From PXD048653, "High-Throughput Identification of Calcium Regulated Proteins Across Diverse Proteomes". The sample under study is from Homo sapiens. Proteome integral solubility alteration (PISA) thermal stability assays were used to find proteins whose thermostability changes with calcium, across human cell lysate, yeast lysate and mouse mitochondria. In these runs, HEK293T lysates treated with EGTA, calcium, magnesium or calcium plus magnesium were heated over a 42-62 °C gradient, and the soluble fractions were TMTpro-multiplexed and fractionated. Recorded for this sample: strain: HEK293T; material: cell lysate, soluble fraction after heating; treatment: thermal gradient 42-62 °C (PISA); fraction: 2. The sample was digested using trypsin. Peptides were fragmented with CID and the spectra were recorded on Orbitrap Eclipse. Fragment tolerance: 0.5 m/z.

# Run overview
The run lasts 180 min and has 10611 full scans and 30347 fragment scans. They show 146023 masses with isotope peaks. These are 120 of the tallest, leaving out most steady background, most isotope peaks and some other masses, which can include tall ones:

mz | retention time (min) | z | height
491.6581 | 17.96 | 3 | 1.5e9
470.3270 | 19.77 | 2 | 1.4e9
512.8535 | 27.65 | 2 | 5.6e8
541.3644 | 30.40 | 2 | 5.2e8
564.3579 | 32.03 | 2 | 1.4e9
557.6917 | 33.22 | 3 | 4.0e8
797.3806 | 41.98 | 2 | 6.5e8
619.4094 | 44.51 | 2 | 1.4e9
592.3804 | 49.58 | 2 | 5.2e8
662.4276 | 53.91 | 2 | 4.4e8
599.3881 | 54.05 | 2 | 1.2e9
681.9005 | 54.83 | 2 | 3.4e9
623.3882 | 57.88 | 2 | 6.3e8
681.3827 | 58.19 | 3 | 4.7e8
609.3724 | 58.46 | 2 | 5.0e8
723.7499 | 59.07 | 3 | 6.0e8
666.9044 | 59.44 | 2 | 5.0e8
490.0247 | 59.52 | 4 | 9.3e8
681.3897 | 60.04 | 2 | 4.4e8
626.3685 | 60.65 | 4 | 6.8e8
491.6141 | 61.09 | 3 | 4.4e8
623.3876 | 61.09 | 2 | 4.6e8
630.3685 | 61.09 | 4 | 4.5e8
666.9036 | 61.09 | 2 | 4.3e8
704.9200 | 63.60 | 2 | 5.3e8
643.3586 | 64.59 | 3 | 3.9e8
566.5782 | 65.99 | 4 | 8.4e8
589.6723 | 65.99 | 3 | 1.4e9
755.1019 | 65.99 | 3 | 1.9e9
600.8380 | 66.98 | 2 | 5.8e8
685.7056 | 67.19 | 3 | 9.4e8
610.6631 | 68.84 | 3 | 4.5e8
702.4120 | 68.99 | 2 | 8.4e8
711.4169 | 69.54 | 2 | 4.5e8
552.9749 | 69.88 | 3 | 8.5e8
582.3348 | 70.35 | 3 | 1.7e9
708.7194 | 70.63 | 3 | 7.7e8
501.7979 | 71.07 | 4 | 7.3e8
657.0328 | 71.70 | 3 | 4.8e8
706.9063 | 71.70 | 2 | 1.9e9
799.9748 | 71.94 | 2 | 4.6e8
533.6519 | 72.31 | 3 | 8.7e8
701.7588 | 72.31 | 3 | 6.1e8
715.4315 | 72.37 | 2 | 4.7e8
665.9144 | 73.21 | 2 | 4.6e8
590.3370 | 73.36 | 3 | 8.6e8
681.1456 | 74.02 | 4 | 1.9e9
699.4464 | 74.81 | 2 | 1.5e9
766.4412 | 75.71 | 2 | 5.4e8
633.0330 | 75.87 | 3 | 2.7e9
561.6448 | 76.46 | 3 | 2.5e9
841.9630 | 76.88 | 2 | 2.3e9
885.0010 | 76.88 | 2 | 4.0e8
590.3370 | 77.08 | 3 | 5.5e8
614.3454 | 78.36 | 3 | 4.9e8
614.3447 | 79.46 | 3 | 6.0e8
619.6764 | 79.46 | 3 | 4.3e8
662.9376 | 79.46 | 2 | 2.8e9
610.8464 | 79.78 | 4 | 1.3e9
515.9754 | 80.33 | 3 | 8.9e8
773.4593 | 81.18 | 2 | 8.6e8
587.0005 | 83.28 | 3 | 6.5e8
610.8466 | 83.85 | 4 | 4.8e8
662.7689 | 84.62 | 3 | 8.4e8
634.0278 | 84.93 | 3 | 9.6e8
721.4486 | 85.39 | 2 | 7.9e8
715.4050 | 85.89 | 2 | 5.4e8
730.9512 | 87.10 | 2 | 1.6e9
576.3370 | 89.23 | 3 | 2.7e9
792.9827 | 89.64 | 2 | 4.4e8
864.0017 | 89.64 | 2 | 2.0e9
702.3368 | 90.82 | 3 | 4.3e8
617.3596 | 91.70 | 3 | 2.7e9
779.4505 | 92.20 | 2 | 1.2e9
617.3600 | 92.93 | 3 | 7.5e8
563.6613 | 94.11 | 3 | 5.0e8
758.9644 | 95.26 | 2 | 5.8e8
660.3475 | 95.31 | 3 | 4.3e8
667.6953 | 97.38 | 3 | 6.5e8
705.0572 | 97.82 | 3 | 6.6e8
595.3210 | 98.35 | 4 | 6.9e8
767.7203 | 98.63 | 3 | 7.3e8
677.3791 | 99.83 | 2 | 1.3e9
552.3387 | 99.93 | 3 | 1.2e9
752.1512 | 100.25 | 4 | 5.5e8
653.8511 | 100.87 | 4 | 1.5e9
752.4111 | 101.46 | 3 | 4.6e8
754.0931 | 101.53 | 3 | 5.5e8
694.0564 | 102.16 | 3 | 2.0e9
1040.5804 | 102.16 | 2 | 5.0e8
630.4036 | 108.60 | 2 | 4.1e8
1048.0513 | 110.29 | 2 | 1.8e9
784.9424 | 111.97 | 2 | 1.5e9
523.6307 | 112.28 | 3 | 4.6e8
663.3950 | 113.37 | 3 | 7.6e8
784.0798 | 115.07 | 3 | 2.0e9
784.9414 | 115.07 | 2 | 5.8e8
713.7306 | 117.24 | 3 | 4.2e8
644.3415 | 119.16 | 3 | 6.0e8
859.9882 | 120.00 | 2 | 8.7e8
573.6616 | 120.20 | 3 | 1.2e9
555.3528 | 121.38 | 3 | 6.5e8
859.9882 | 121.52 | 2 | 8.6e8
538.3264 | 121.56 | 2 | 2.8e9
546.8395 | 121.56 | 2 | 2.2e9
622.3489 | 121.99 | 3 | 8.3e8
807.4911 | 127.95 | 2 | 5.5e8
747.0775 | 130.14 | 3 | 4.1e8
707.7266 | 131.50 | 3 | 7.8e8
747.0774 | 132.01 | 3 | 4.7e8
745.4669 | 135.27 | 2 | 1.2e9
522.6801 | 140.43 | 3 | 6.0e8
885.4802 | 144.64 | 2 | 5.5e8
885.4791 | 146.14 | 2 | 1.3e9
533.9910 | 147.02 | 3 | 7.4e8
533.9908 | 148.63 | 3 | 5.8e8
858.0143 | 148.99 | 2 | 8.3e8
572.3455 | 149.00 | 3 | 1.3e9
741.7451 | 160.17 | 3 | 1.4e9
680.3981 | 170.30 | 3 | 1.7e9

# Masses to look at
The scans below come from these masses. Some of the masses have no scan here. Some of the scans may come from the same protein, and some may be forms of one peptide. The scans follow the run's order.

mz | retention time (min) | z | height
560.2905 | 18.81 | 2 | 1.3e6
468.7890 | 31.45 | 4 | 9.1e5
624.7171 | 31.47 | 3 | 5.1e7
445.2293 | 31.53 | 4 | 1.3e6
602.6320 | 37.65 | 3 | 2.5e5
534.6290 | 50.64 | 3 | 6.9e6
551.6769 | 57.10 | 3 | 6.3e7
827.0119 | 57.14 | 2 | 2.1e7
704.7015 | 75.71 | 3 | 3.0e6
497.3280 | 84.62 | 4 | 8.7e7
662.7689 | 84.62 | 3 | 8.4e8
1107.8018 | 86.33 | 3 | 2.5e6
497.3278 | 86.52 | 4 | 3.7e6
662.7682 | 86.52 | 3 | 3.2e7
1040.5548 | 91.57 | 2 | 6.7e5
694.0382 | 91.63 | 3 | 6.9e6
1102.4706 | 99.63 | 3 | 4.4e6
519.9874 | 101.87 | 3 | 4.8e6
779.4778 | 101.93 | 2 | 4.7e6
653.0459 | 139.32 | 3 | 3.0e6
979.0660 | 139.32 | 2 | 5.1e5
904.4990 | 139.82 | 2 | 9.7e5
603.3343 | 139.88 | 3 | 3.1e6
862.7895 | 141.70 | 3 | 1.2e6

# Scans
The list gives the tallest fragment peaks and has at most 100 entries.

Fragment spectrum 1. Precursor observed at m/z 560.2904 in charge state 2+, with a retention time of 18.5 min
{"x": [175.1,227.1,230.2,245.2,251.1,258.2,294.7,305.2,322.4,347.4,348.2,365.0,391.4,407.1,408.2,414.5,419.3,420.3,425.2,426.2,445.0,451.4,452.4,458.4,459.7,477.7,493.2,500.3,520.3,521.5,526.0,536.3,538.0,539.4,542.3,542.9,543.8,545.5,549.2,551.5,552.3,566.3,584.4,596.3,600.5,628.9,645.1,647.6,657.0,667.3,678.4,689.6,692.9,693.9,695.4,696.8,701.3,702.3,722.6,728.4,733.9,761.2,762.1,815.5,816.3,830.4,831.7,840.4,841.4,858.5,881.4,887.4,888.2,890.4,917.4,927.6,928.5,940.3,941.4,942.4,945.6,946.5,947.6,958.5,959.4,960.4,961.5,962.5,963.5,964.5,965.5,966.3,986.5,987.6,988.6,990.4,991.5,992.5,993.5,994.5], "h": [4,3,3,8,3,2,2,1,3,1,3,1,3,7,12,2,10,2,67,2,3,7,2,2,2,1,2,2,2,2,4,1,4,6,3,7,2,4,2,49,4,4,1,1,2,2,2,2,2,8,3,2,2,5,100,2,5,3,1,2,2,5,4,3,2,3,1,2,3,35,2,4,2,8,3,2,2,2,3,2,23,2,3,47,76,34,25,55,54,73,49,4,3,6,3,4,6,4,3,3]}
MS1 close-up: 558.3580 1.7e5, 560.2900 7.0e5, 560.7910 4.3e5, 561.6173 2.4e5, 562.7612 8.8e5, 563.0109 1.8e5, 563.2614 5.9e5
Explained peaks: none made
Possible sequences: unidentified

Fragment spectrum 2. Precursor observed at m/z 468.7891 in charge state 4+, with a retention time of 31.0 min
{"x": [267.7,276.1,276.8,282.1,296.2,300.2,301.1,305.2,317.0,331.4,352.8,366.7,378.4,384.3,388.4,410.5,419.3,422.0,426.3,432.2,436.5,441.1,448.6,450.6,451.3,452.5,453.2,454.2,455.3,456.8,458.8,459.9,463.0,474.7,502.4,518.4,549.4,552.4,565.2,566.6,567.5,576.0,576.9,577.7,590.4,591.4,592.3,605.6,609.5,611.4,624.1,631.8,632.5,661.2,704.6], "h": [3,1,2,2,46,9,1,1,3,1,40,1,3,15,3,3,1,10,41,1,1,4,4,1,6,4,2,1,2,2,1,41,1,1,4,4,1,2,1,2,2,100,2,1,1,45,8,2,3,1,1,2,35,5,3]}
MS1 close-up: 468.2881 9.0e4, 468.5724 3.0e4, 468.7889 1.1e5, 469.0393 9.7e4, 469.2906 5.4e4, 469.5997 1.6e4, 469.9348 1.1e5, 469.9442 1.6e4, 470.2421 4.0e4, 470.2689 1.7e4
Explained peaks:
426.3 → b(2)++
451.3 → y(1)
518.4 → b(4)++
576.0 → b(5)++
609.5 → y(3)
632.5 → b(6)++
661.2 → b(7)++
Possible sequences:
- (+304.21)-NK(+304.21)PSDLGTK(+304.21) - 95%
Source protein: Stress-induced-phosphoprotein 1 (STIP1, P31948)

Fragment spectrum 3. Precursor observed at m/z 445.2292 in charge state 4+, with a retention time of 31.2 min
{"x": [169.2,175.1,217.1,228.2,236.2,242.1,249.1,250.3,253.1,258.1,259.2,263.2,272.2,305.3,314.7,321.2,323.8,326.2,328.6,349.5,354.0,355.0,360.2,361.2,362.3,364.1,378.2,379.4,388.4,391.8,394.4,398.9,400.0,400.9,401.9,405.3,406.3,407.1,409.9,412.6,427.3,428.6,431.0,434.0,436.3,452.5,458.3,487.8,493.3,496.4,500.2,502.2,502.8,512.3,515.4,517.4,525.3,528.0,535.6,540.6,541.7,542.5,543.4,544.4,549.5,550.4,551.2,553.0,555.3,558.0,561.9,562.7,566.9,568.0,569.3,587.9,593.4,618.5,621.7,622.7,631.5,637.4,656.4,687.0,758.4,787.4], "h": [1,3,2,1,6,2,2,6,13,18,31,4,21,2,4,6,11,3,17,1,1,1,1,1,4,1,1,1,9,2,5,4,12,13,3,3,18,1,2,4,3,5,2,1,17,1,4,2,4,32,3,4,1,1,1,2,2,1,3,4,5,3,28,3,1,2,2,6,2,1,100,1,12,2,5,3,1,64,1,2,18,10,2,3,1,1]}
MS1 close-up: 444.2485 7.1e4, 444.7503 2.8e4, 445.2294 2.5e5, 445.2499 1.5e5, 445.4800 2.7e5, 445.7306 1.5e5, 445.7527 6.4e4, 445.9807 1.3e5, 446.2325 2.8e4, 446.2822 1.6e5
Explained peaks:
175.1 → y(1)
259.2 → y(5)+++ or y(3)++
272.2 → b(2)++
323.8 → y(4)++
328.6 → b(3)++
388.4 → y(5)++
406.3 → b(1)
496.4 → y(7)++
502.2 → b(6)++
525.3 → b(2)-H2O
543.4 → b(2)
544.4 → b(2) isotope
561.9 → y(8)++
566.9 → b(7)++
618.5 → y(9)++
631.5 → b(8)++
656.4 → b(3)
687.0 → y(10)++
Possible sequences:
- (+304.21)-THLMSEEEWRR - 99%
Source protein: Cyclin-dependent kinases regulatory subunit 2 (CKS2, P33552)

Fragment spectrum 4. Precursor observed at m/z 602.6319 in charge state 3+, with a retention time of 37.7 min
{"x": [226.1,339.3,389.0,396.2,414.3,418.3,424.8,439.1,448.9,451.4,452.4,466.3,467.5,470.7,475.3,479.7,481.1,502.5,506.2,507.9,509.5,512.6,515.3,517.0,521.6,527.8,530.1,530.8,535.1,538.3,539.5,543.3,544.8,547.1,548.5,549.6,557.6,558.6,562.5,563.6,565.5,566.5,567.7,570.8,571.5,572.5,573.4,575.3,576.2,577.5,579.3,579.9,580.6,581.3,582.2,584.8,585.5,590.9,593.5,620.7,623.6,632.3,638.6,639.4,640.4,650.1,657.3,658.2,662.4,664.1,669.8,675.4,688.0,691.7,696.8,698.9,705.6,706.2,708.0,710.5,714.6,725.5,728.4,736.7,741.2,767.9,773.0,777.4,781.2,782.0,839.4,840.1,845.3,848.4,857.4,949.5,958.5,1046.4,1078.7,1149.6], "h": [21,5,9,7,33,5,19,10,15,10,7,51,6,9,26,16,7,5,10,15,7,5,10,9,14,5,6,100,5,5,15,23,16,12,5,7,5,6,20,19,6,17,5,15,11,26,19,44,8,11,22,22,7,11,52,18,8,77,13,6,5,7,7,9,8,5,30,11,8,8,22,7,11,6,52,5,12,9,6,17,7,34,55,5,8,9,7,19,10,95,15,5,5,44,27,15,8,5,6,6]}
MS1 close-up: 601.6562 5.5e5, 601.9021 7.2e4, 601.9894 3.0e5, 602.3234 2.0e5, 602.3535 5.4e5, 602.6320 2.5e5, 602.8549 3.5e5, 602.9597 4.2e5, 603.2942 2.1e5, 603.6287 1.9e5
Explained peaks:
226.1 → y(2)-H2O
339.3 → y(3)-H2O
396.2 → y(4)-H2O
414.3 → y(4)
479.7 → y(9)++
515.3 → y(10)++
530.8 → b(7)-H2O++
543.3 → y(5)
566.5 → b(8)-H2O++
575.3 → b(8)++
632.3 → b(9)++
639.4 → y(6)-H2O
657.3 → y(6)
658.2 → y(6) isotope
662.4 → b(3)
688.0 → b(10)-H2O++
696.8 → b(10)++
725.5 → b(11)++
728.4 → y(7)
777.4 → b(4)
782.0 → b(12)++
839.4 → y(8)-H2O
848.4 → b(5)
857.4 → y(8)
949.5 → b(6)
958.5 → y(9)
1078.7 → b(7)
1149.6 → b(8)
Possible sequences:
- (+304.21)-ELDDATEANEGLS(-18.01)R - 85%
Source protein: Myosin-10 (MYH10, P35580)

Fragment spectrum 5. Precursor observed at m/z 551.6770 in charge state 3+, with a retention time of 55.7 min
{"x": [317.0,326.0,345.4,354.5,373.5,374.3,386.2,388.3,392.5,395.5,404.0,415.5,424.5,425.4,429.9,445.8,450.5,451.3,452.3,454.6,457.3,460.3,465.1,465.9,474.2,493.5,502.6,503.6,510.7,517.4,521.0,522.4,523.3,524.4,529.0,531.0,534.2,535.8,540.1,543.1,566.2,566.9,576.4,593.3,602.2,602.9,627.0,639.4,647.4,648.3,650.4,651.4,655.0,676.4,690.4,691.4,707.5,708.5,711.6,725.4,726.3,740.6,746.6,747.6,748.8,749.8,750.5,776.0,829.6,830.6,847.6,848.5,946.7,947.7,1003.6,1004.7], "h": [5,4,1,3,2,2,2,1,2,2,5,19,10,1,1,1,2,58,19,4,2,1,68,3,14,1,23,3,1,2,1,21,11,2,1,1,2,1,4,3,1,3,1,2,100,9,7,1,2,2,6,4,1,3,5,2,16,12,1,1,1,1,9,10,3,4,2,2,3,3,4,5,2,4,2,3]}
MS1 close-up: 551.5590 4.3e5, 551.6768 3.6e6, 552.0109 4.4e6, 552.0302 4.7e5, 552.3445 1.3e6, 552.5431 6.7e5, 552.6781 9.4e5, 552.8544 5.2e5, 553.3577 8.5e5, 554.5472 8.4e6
Explained peaks:
404.0 → y(5)++
415.5 → b(6)-H2O++
424.5 → b(6)++
451.3 → y(1)
452.3 → y(1) isotope
465.1 → b(7)-H2O++
474.2 → b(7)++
502.6 → b(8)++
522.4 → y(2)
602.2 → b(10)++
647.4 → b(4)
650.4 → y(3)
690.4 → y(4)-NH3
691.4 → y(4)-NH3 isotope
707.5 → y(4)
746.6 → b(5)
829.6 → b(6)-H2O
847.6 → b(6)
Possible sequences:
- (+304.21)-TGLAVTVGQAK(+304.21) - 99%
Source protein: Treacle protein (TCOF1, Q13428)

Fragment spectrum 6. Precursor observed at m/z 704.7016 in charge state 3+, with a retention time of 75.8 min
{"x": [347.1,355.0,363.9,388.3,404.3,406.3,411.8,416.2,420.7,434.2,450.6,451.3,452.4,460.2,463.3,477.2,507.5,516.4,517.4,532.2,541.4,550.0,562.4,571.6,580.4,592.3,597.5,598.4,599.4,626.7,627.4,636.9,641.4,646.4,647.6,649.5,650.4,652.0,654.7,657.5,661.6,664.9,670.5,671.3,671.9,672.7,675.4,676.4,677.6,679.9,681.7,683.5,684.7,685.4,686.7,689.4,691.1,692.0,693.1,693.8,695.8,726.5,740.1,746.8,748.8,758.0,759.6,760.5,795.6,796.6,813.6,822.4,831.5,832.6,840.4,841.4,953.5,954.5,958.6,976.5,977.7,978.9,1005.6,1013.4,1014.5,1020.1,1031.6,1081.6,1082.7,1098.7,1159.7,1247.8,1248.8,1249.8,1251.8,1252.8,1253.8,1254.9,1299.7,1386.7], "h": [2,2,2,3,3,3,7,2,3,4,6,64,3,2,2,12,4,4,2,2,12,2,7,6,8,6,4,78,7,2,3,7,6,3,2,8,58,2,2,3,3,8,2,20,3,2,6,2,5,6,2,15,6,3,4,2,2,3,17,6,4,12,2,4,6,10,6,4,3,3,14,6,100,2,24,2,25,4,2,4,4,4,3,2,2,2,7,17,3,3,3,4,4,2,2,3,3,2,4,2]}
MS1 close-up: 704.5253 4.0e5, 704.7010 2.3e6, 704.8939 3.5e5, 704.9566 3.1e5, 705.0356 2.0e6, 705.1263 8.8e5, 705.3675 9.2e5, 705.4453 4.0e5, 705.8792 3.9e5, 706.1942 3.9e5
Explained peaks:
406.3 → b(1)
451.3 → y(1)
452.4 → y(1) isotope
463.3 → b(2)
477.2 → b(6)++
541.4 → b(7)++
580.4 → y(6)++ or y(2)-H2O
592.3 → b(3)
598.4 → y(2)
599.4 → y(2) isotope
636.9 → y(7)++
650.4 → b(8)++
675.4 → b(4)-H2O
676.4 → b(4)-H2O isotope
726.5 → y(3)
758.0 → b(10)++
813.6 → y(4)
831.5 → b(11)++
840.4 → b(5)
841.4 → b(5) isotope
953.5 → b(6)
954.5 → b(6) isotope
1031.6 → y(5)
1081.6 → b(7)
1082.7 → b(7) isotope
1159.7 → y(6)
1299.7 → b(8)
1386.7 → b(9)
Possible sequences:
- (+304.21)-TGETM(+15.99)IQW(+31.99)SQFK(+304.21) - 90%
Source protein: Serine/threonine-protein phosphatase 4 regulatory subunit 2 (PPP4R2, Q9NY27)

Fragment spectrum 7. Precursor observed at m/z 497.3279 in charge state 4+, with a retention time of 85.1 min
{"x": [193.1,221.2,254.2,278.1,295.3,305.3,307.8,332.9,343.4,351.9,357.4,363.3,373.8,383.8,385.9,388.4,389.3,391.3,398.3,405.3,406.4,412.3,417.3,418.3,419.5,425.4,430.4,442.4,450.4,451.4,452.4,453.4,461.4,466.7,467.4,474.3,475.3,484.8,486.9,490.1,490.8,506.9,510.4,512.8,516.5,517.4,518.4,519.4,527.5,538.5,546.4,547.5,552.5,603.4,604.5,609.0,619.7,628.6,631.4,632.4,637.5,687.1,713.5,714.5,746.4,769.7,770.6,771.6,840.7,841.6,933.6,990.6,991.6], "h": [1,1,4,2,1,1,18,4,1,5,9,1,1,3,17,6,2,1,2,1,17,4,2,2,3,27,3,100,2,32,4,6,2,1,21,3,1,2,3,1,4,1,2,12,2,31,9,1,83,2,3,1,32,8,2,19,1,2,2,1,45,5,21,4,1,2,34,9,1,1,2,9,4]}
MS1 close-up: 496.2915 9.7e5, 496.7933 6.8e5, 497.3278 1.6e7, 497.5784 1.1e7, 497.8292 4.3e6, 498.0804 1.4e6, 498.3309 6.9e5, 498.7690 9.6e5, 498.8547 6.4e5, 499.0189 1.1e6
Explained peaks:
307.8 → b(3)++
357.4 → b(4)++
385.9 → b(5)++
406.4 → y(5)+++
418.3 → b(1)
425.4 → y(6)+++
442.4 → y(2)++
451.4 → y(1)
452.4 → y(1) isotope
467.4 → b(6)++
486.9 → b(7)-H2O++
517.4 → b(2)
518.4 → b(2) isotope
527.5 → y(4)++
552.5 → b(8)++
609.0 → y(5)++
637.5 → y(6)++
687.1 → y(7)++
713.5 → b(4)
714.5 → b(4) isotope
770.6 → b(5)
771.6 → b(5) isotope
933.6 → b(6)
990.6 → b(7)
991.6 → b(7) isotope
Possible sequences:
- (+304.21)-LVPVGYGIK(+304.21)K(+304.21) - 99%
Source protein: Elongation factor 1-beta (EEF1B2, P24534)

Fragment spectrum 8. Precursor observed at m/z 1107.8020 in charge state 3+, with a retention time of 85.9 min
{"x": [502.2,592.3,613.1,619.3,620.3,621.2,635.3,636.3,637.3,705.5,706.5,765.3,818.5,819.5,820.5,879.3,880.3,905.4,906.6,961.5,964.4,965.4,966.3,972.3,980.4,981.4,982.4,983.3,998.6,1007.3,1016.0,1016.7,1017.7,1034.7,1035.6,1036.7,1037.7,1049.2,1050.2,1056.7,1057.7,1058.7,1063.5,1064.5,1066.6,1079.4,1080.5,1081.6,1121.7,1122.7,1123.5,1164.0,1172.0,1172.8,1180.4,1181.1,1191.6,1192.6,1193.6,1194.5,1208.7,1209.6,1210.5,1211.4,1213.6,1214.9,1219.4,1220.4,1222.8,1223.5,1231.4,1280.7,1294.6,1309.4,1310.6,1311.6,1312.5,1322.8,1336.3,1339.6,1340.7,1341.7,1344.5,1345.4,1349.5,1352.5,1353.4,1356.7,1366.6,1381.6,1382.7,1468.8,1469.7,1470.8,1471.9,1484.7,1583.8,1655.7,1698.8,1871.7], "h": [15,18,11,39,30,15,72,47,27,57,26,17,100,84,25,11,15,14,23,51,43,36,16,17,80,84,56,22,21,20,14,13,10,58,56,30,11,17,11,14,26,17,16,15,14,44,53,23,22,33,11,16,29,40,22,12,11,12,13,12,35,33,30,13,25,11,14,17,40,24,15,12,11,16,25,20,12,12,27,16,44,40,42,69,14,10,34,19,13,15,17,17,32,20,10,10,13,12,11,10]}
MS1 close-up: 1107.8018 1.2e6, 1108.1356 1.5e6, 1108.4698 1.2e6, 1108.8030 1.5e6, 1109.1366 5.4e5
Explained peaks:
592.3 → b(3)
635.3 → y(5)
705.5 → b(4)
706.5 → b(4) isotope
818.5 → b(5)
879.3 → y(7)
980.4 → y(8)
1007.3 → b(16)++
1034.7 → b(7)
1057.7 → b(17)++
1079.4 → y(9)
1121.7 → b(8)
1208.7 → b(9) or y(10)
1309.4 → y(11)
1344.5 → b(22)++
1468.8 → b(11)
Possible sequences:
- (+304.21)-TGEILSESSMENDDEATEVTDEPM(+15.99)EQD - 95%
Source protein: Serine/threonine-protein phosphatase 4 regulatory subunit 2 (PPP4R2, Q9NY27)

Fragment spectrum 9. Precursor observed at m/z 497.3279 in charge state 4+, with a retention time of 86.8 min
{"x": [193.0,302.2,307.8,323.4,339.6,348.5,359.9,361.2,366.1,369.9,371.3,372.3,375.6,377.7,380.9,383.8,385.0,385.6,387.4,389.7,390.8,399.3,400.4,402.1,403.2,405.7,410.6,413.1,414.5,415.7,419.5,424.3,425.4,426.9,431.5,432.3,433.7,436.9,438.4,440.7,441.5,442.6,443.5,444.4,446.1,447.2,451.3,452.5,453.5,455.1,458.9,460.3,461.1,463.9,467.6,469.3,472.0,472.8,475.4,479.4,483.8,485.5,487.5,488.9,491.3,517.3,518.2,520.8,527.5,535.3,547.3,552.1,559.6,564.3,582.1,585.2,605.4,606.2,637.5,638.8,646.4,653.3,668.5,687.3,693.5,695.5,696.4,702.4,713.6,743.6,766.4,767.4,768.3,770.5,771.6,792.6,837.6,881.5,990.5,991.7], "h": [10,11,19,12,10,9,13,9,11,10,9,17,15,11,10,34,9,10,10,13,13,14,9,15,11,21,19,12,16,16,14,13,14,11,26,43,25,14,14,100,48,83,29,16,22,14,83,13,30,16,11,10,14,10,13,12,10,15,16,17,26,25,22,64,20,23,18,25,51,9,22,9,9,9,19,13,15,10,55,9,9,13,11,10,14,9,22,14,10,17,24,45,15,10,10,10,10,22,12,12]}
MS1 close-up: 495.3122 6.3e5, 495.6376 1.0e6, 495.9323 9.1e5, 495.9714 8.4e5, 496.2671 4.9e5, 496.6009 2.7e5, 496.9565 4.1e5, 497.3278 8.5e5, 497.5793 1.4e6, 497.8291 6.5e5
Same precursor as scan 7, but 2 min later. Shared peaks include that scan's b(2), b(4), b(5), b(7), y(1), y(2)++, y(4)++ and y(6)++.
Explained peaks:
442.6 → y(2)++
451.3 → y(1)
452.5 → y(1) isotope
517.3 → b(2)
527.5 → y(4)++
637.5 → y(6)++
713.6 → b(4)
770.5 → b(5)
990.5 → b(7)
Possible sequences:
- (+304.21)-LVPVGYGIK(+304.21)K(+304.21) - 99%
Source protein: Elongation factor 1-beta (EEF1B2, P24534)

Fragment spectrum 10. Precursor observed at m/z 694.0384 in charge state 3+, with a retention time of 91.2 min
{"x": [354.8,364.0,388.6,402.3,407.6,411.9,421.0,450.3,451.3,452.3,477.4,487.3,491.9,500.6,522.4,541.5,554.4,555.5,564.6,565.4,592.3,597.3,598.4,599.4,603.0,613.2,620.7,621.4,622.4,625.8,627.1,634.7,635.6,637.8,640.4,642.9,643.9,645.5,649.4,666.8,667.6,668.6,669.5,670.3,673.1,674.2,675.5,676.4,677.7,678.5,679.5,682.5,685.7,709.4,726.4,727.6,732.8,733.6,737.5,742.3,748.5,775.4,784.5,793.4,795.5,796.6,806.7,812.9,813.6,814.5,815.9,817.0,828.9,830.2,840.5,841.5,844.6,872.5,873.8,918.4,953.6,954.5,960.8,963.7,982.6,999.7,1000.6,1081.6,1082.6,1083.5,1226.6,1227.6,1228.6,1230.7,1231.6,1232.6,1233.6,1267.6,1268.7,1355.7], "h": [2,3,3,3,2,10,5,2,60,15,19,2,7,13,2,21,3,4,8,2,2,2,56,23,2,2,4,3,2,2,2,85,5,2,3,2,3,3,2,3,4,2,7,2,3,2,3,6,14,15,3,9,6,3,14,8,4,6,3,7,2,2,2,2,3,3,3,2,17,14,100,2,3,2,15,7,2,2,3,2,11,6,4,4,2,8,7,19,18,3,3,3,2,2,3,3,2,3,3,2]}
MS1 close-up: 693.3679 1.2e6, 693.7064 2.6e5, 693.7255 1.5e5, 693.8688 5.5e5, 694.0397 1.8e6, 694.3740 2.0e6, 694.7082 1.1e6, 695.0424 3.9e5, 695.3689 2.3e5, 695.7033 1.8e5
Compared with scan 6, this peptide measures about 31.99 Da lighter. Shared peaks include scan 6's b(6), b(6)++, b(7), b(7)++, y(1), y(2), y(3) and y(4). Shifted by that mass, divided by the ion's charge: scan 6's b(8) to 1267.6, b(8)++ to 634.7, y(5) to 999.7.
Explained peaks:
451.3 → y(1)
452.3 → y(1) isotope
477.4 → b(6)++
500.6 → y(5)++
541.5 → b(7)++
592.3 → b(3)
598.4 → y(2)
599.4 → y(2) isotope
634.7 → b(8)++
675.5 → b(4)-H2O
677.7 → b(9)++
709.4 → y(3)-NH3
726.4 → y(3)
727.6 → y(3) isotope
795.5 → y(4)-H2O
813.6 → y(4)
840.5 → b(5)
841.5 → b(5) isotope
953.6 → b(6)
954.5 → b(6) isotope
982.6 → y(5)-NH3
999.7 → y(5)
1081.6 → b(7)
1267.6 → b(8)
Possible sequences:
- (+304.21)-TGETM(+15.99)IQWSQFK(+304.21) - 99%
Source protein: Serine/threonine-protein phosphatase 4 regulatory subunit 2 (PPP4R2, Q9NY27)

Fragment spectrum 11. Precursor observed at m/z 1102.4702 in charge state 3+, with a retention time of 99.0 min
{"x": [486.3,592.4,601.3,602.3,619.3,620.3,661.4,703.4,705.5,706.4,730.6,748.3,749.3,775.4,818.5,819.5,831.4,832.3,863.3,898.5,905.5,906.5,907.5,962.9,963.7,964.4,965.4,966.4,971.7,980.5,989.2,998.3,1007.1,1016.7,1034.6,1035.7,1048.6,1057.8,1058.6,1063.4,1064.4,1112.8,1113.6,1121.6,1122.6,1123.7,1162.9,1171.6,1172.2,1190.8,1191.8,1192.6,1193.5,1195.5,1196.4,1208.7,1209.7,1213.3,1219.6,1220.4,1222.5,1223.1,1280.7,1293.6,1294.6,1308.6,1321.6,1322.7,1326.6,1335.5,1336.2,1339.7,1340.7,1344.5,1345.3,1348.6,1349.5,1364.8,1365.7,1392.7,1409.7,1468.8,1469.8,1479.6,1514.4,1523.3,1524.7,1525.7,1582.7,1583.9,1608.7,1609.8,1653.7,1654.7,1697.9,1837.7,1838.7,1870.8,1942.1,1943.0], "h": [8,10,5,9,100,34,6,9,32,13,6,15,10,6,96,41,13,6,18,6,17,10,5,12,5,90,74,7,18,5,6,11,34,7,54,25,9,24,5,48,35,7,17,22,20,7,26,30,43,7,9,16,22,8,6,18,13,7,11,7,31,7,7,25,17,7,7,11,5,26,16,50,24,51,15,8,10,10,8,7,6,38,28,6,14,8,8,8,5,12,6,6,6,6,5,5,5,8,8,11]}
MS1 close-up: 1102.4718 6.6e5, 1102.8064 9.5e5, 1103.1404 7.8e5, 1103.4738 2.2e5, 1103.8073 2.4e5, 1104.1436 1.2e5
Compared with scan 8, the neutral mass is about 16.00 Da lighter. Recurring here: that scan's b(4), b(5), b(7), b(8), b(11), b(16)++, b(17)++ and b(22)++. Shifted by that mass: that scan's y(5) to 619.3, y(7) to 863.3, y(8) to 964.4, y(9) to 1063.4, y(11) to 1293.6.
Explained peaks:
592.4 → b(3)
601.3 → y(5)-H2O
602.3 → y(5)-NH3
619.3 → y(5)
620.3 → y(5) isotope
705.5 → b(4)
706.4 → b(4) isotope
748.3 → y(6)
818.5 → b(5)
819.5 → b(5) isotope
863.3 → y(7)
905.5 → b(6)
906.5 → b(6) isotope
964.4 → y(8)
971.7 → b(15)++
1007.1 → b(16)++
1034.6 → b(7)
1035.7 → b(7) isotope
1048.6 → b(17)-H2O++
1057.8 → b(17)++
1063.4 → y(9)
1064.4 → y(9) isotope
1121.6 → b(8)
1122.6 → b(8) isotope
1171.6 → b(19)++
1192.6 → y(10)
1208.7 → b(9)
1209.7 → b(9) isotope
1222.5 → b(20)++
1293.6 → y(11)
1294.6 → y(11) isotope
1321.6 → b(10)-H2O
1339.7 → b(10)
1340.7 → b(10) isotope
1344.5 → b(22)++
1392.7 → b(23)++
1468.8 → b(11)
1469.8 → b(11) isotope
1582.7 → b(12)
1608.7 → y(14)
1609.8 → y(14) isotope
1697.9 → b(13)
1837.7 → y(16)
1838.7 → y(16) isotope
Possible sequences:
- (+304.21)-TGEILSESSMENDDEATEVTDEPMEQD - 99%
Source protein: Serine/threonine-protein phosphatase 4 regulatory subunit 2 (PPP4R2, Q9NY27)

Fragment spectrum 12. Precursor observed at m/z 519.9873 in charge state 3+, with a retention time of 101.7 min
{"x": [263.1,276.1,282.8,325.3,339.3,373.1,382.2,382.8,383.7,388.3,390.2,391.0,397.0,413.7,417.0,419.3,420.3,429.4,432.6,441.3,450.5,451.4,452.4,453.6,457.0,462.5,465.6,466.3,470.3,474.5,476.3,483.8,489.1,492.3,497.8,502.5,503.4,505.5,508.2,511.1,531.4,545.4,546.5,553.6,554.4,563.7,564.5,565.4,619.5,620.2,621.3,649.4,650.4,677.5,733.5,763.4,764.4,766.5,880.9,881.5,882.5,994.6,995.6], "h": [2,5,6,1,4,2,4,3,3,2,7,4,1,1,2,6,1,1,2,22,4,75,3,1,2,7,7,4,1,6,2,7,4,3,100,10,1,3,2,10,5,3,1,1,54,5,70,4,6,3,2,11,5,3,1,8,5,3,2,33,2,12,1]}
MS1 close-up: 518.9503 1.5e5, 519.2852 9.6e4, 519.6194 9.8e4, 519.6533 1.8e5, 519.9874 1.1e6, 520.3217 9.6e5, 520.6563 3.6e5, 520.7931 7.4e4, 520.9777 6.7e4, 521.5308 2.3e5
Explained peaks:
282.8 → y(2)++
339.3 → y(3)++
383.7 → b(4)++
441.3 → b(5)++
451.4 → y(1)
452.4 → y(1) isotope
497.8 → b(6)++
505.5 → b(2)
545.4 → b(7)-H2O++
554.4 → b(7)++
564.5 → y(2)
565.4 → y(2) isotope
619.5 → b(3)
677.5 → y(3)
766.5 → b(4)
881.5 → b(5)
882.5 → b(5) isotope
994.6 → b(6)
995.6 → b(6) isotope
Possible sequences:
- (+304.21)-TVNFDIIK(+304.21) - 99%
Source protein: Origin recognition complex subunit 5 (ORC5, O43913)

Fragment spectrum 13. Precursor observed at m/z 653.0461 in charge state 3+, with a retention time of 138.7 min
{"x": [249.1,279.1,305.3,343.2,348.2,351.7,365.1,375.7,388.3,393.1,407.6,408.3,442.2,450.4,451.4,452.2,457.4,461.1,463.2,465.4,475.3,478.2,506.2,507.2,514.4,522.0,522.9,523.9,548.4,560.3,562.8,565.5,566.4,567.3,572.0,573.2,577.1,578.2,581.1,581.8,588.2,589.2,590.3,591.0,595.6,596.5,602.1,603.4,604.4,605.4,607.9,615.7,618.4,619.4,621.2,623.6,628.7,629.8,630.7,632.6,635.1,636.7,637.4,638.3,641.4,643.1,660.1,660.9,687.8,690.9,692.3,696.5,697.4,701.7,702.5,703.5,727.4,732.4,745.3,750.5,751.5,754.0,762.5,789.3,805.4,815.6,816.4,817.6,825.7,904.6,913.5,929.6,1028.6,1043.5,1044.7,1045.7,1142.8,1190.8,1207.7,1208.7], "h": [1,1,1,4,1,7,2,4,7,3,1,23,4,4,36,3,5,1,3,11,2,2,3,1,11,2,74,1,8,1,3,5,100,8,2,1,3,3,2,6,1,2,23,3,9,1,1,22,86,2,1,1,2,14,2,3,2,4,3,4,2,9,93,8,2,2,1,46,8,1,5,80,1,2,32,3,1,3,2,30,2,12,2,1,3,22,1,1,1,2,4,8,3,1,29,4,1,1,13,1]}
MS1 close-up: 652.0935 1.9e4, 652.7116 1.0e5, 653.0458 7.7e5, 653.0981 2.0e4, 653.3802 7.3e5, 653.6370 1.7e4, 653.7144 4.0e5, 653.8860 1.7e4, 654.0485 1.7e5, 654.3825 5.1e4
Explained peaks:
408.3 → b(5)++
451.4 → y(1)
452.2 → y(1) isotope
465.4 → b(6)++
475.3 → b(2)
522.9 → b(7)++
548.4 → y(2)-H2O
566.4 → y(2)
567.3 → y(2) isotope
572.0 → y(7)++
595.6 → b(8)-H2O++
603.4 → b(3)
604.4 → b(8)++
619.4 → y(3)-H2O or y(8)-H2O++
637.4 → y(3)
638.3 → y(3) isotope
660.9 → b(9)++
696.5 → b(10)++
702.5 → b(4)
703.5 → b(4) isotope
750.5 → y(4)
751.5 → y(4) isotope
754.0 → b(11)++
815.6 → b(5)
816.4 → b(5) isotope
913.5 → y(5)
929.6 → b(6)
1028.6 → y(6)
1044.7 → b(7)
1045.7 → b(7) isotope
1207.7 → b(8)
1208.7 → b(8) isotope
Possible sequences:
- (+304.21)-GLQVLNDYLADK(+304.21) - 99%
Source protein: Elongation factor 1-beta (EEF1B2, P24534)

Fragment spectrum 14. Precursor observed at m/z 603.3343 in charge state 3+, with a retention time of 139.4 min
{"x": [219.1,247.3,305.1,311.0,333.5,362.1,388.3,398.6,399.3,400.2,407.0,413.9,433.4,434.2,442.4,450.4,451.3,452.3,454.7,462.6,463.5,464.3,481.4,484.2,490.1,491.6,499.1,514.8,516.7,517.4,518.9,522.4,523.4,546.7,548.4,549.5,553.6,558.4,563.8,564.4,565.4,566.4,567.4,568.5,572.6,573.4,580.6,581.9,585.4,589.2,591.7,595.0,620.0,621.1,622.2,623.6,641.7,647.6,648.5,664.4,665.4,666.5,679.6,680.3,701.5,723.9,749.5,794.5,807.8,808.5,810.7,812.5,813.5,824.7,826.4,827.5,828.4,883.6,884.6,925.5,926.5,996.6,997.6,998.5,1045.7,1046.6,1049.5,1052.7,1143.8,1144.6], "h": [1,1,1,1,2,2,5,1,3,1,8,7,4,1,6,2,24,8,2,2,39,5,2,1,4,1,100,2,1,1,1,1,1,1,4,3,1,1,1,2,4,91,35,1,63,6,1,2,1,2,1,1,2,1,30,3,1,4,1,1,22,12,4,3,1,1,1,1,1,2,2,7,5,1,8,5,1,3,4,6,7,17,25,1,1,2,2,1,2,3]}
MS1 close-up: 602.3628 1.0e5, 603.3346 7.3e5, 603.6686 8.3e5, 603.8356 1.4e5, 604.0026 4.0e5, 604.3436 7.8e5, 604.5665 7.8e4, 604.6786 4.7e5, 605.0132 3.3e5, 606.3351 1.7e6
Explained peaks:
442.4 → y(5)++
451.3 → y(1)
452.3 → y(1) isotope
463.5 → b(5)++
499.1 → b(6)++
548.4 → y(2)-H2O
566.4 → y(2)
567.4 → y(2) isotope
572.6 → b(7)++
622.2 → b(8)++ or y(8)++
665.4 → y(3)
666.5 → y(3) isotope
679.6 → b(9)++
812.5 → y(4)
826.4 → b(4)
883.6 → y(5)
925.5 → b(5)
996.6 → b(6)
Possible sequences:
- (+304.21)-MENFVAFVDK(+304.21) - 99%
Source protein: Albumin (ALB, P02769, Bos taurus), a common contaminant

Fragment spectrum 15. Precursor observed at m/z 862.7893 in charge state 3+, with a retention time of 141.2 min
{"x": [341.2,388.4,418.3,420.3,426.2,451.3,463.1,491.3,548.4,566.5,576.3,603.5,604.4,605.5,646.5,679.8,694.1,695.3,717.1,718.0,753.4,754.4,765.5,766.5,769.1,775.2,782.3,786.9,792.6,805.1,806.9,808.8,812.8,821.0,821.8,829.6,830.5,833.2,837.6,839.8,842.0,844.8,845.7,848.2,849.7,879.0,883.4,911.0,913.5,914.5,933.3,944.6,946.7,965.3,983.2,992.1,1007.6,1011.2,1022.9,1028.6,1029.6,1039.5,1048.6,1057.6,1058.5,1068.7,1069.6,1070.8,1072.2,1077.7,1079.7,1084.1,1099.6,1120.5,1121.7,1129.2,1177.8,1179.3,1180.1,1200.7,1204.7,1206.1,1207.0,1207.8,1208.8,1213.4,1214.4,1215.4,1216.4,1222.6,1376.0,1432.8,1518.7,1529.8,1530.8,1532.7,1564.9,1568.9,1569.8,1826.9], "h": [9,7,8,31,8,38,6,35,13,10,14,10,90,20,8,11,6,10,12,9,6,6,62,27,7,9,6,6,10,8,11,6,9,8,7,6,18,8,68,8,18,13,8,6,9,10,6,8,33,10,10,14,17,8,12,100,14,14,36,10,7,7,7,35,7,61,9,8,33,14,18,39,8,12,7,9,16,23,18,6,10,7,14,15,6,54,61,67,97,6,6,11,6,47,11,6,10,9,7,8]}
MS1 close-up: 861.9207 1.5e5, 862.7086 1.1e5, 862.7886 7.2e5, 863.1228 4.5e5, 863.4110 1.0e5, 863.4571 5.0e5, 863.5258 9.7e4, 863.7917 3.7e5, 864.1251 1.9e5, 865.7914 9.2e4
Explained peaks:
420.3 → b(1)
451.3 → y(1)
491.3 → b(2)
548.4 → y(2)-H2O
566.5 → y(2)
576.3 → a(3)
604.4 → b(3)
605.5 → b(3) isotope
695.3 → y(3)
717.1 → y(10)++
765.5 → y(11)++
766.5 → y(4)
769.1 → b(12)++
830.5 → b(5)
837.6 → b(13)++
879.0 → y(13)++
911.0 → b(14)++
913.5 → y(5)
914.5 → y(5) isotope
944.6 → b(6)
946.7 → b(15)++
983.2 → y(15)-H2O++
992.1 → y(15)++
1011.2 → b(16)++
1048.6 → y(16)++
1057.6 → b(7)
1058.5 → b(7) isotope
1068.7 → b(17)++
1084.1 → y(17)++
1204.7 → y(8)-H2O
1222.6 → y(8)
1432.8 → y(10)
1529.8 → y(11)
1530.8 → y(11) isotope
Possible sequences:
- (+304.21)-DAIPENLPPLTADFAEDK(+304.21) + a sodium ion in place of a proton (+21.982 Da) (site open) - 90%
Source protein: Albumin (ALB, P02769, Bos taurus), a common contaminant

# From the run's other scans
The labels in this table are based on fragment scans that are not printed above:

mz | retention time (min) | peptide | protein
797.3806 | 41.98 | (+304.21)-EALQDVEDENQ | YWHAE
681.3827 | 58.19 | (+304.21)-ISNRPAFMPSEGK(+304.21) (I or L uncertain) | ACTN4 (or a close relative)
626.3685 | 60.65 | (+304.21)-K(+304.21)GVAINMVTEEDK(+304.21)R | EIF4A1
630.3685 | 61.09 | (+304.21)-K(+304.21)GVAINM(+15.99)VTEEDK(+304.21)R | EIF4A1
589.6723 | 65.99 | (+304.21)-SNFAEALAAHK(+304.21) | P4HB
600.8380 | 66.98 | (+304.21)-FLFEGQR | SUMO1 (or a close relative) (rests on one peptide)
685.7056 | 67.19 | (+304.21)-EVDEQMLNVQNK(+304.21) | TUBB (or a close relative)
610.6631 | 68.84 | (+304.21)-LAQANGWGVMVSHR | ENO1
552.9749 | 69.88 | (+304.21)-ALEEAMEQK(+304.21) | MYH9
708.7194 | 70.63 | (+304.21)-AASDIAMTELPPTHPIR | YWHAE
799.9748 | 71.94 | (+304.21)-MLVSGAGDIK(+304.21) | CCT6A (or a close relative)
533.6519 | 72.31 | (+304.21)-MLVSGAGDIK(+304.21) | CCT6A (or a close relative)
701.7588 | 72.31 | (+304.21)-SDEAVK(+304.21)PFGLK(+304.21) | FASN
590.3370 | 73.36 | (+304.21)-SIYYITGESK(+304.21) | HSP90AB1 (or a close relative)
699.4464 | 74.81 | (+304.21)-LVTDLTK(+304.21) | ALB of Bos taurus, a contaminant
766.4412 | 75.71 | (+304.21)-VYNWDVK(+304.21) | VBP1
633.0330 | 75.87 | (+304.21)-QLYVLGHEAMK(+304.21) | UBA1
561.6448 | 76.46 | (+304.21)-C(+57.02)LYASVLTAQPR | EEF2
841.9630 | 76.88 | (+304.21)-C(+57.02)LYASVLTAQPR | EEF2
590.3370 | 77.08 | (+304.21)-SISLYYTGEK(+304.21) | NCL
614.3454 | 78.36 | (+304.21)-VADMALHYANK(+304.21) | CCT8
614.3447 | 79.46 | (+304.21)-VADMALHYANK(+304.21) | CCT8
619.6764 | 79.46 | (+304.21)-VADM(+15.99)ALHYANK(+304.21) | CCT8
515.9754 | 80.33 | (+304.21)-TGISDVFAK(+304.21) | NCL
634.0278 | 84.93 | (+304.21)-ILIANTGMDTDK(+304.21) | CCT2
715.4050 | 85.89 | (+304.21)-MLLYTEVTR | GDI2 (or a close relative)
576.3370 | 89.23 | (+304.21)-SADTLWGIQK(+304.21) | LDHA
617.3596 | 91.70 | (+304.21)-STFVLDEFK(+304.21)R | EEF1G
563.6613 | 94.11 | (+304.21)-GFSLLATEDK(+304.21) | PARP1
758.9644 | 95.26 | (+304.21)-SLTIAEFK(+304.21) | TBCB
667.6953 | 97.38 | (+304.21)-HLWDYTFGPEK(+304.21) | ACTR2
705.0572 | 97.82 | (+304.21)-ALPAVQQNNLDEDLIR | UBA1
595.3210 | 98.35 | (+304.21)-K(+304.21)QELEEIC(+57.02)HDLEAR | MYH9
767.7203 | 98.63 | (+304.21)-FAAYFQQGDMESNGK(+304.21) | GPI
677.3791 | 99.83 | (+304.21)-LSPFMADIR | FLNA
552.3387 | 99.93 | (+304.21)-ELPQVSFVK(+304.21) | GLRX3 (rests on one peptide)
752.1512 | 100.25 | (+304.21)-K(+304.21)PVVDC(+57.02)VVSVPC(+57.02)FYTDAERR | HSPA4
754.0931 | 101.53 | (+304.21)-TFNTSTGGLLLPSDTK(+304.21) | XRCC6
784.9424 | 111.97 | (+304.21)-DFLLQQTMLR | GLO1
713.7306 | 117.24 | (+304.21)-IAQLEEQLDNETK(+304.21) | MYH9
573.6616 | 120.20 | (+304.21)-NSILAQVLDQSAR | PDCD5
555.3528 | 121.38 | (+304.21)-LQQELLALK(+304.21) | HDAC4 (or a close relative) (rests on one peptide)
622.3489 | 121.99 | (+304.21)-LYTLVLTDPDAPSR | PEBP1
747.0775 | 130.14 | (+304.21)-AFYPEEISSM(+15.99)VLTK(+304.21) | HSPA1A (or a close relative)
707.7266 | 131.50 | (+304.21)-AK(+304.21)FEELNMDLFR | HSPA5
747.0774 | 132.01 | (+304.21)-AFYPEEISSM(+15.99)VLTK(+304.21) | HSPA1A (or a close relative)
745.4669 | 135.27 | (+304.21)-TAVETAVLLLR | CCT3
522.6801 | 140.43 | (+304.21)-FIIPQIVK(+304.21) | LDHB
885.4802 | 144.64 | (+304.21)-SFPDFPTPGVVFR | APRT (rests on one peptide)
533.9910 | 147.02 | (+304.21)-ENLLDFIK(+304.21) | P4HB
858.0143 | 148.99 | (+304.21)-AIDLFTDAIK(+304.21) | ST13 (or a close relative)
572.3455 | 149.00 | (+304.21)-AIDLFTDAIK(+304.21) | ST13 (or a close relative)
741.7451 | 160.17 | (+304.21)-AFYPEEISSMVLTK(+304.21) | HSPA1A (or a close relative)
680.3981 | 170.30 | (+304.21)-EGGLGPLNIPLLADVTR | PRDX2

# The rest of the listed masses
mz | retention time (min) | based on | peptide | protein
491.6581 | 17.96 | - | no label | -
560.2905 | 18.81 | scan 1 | no label | -
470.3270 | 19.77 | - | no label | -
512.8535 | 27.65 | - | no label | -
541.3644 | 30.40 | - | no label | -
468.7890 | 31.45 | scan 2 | (+304.21)-NK(+304.21)PSDLGTK(+304.21) | STIP1
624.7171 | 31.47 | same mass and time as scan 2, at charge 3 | (+304.21)-NK(+304.21)PSDLGTK(+304.21) | STIP1
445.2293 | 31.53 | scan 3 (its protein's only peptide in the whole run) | (+304.21)-THLMSEEEWRR | CKS2 (rests on one peptide)
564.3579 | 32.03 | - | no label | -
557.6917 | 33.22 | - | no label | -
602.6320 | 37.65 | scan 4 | (+304.21)-ELDDATEANEGLS(-18.01)R | MYH10
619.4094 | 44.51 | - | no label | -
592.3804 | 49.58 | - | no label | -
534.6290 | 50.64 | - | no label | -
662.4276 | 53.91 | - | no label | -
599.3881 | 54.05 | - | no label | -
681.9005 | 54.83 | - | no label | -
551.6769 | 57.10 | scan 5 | (+304.21)-TGLAVTVGQAK(+304.21) | TCOF1
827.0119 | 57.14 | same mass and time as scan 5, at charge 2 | (+304.21)-TGLAVTVGQAK(+304.21) | TCOF1
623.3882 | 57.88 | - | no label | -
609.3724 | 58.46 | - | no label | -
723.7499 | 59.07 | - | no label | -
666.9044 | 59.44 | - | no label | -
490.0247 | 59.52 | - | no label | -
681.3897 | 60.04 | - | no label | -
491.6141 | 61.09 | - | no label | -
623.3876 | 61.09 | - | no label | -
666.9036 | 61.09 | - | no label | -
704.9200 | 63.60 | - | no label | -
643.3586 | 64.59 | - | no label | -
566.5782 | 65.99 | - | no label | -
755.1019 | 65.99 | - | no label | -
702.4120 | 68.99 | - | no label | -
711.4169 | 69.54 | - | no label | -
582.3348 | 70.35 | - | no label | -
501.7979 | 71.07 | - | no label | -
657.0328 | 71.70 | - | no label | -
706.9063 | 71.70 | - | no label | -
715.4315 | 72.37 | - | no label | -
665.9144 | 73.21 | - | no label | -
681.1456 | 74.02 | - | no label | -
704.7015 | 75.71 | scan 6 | (+304.21)-TGETM(+15.99)IQW(+31.99)SQFK(+304.21) | PPP4R2
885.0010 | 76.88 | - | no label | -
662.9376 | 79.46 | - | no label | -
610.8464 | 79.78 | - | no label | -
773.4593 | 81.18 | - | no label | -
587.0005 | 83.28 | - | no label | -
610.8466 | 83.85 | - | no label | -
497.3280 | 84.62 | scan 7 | (+304.21)-LVPVGYGIK(+304.21)K(+304.21) | EEF1B2
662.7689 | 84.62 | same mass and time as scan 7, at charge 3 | (+304.21)-LVPVGYGIK(+304.21)K(+304.21) | EEF1B2
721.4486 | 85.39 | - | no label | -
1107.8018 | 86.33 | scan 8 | (+304.21)-TGEILSESSMENDDEATEVTDEPM(+15.99)EQD | PPP4R2
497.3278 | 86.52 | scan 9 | (+304.21)-LVPVGYGIK(+304.21)K(+304.21) | EEF1B2
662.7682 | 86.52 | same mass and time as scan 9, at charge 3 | (+304.21)-LVPVGYGIK(+304.21)K(+304.21) | EEF1B2
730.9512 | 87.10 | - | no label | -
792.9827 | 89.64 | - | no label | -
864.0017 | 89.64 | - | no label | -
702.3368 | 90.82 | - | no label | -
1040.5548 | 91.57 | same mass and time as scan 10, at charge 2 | (+304.21)-TGETM(+15.99)IQWSQFK(+304.21) | PPP4R2
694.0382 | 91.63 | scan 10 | (+304.21)-TGETM(+15.99)IQWSQFK(+304.21) | PPP4R2
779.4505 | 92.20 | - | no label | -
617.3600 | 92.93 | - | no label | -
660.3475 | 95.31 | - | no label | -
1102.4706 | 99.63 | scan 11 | (+304.21)-TGEILSESSMENDDEATEVTDEPMEQD | PPP4R2
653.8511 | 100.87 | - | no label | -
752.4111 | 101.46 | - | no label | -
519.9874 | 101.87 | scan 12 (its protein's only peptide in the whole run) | (+304.21)-TVNFDIIK(+304.21) | ORC5 (rests on one peptide)
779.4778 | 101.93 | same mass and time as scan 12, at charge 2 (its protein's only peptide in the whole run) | (+304.21)-TVNFDIIK(+304.21) | ORC5 (rests on one peptide)
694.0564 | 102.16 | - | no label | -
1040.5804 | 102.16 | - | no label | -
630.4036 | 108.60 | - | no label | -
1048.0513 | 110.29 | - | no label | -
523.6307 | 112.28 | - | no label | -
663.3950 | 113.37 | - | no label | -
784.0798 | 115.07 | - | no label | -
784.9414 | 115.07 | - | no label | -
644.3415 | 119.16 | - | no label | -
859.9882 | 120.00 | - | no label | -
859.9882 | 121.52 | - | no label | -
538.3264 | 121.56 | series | probably an ethoxylated polymer, in a series 44.026 Da apart in neutral mass | -
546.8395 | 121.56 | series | probably an ethoxylated polymer, in a series 44.026 Da apart in neutral mass | -
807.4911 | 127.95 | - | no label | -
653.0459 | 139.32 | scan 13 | (+304.21)-GLQVLNDYLADK(+304.21) | EEF1B2
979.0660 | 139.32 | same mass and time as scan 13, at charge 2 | (+304.21)-GLQVLNDYLADK(+304.21) | EEF1B2
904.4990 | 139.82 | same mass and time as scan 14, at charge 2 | (+304.21)-MENFVAFVDK(+304.21) | ALB of Bos taurus, a contaminant
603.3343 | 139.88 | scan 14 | (+304.21)-MENFVAFVDK(+304.21) | ALB of Bos taurus, a contaminant
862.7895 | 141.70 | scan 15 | (+304.21)-DAIPENLPPLTADFAEDK(+304.21) plus a sodium ion in place of a proton (+21.982 Da), site not determined | ALB of Bos taurus, a contaminant
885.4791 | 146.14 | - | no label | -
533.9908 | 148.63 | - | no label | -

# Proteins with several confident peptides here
- Scans 6, 8, 10 and 11: 2 peptides of Serine/threonine-protein phosphatase 4 regulatory subunit 2 (PPP4R2, Q9NY27). These scans cover residues 35-46 and 391-417 of its 417 residues.
- Scans 7, 9 and 13: 2 peptides of Elongation factor 1-beta (EEF1B2, P24534). These scans cover residues 11-22 and 177-186 of its 225 residues.
- Scans 14 and 15: 2 peptides of Albumin (ALB, P02769, Bos taurus), a common contaminant. These scans cover residues 319-336 and 571-580 of its 607 residues.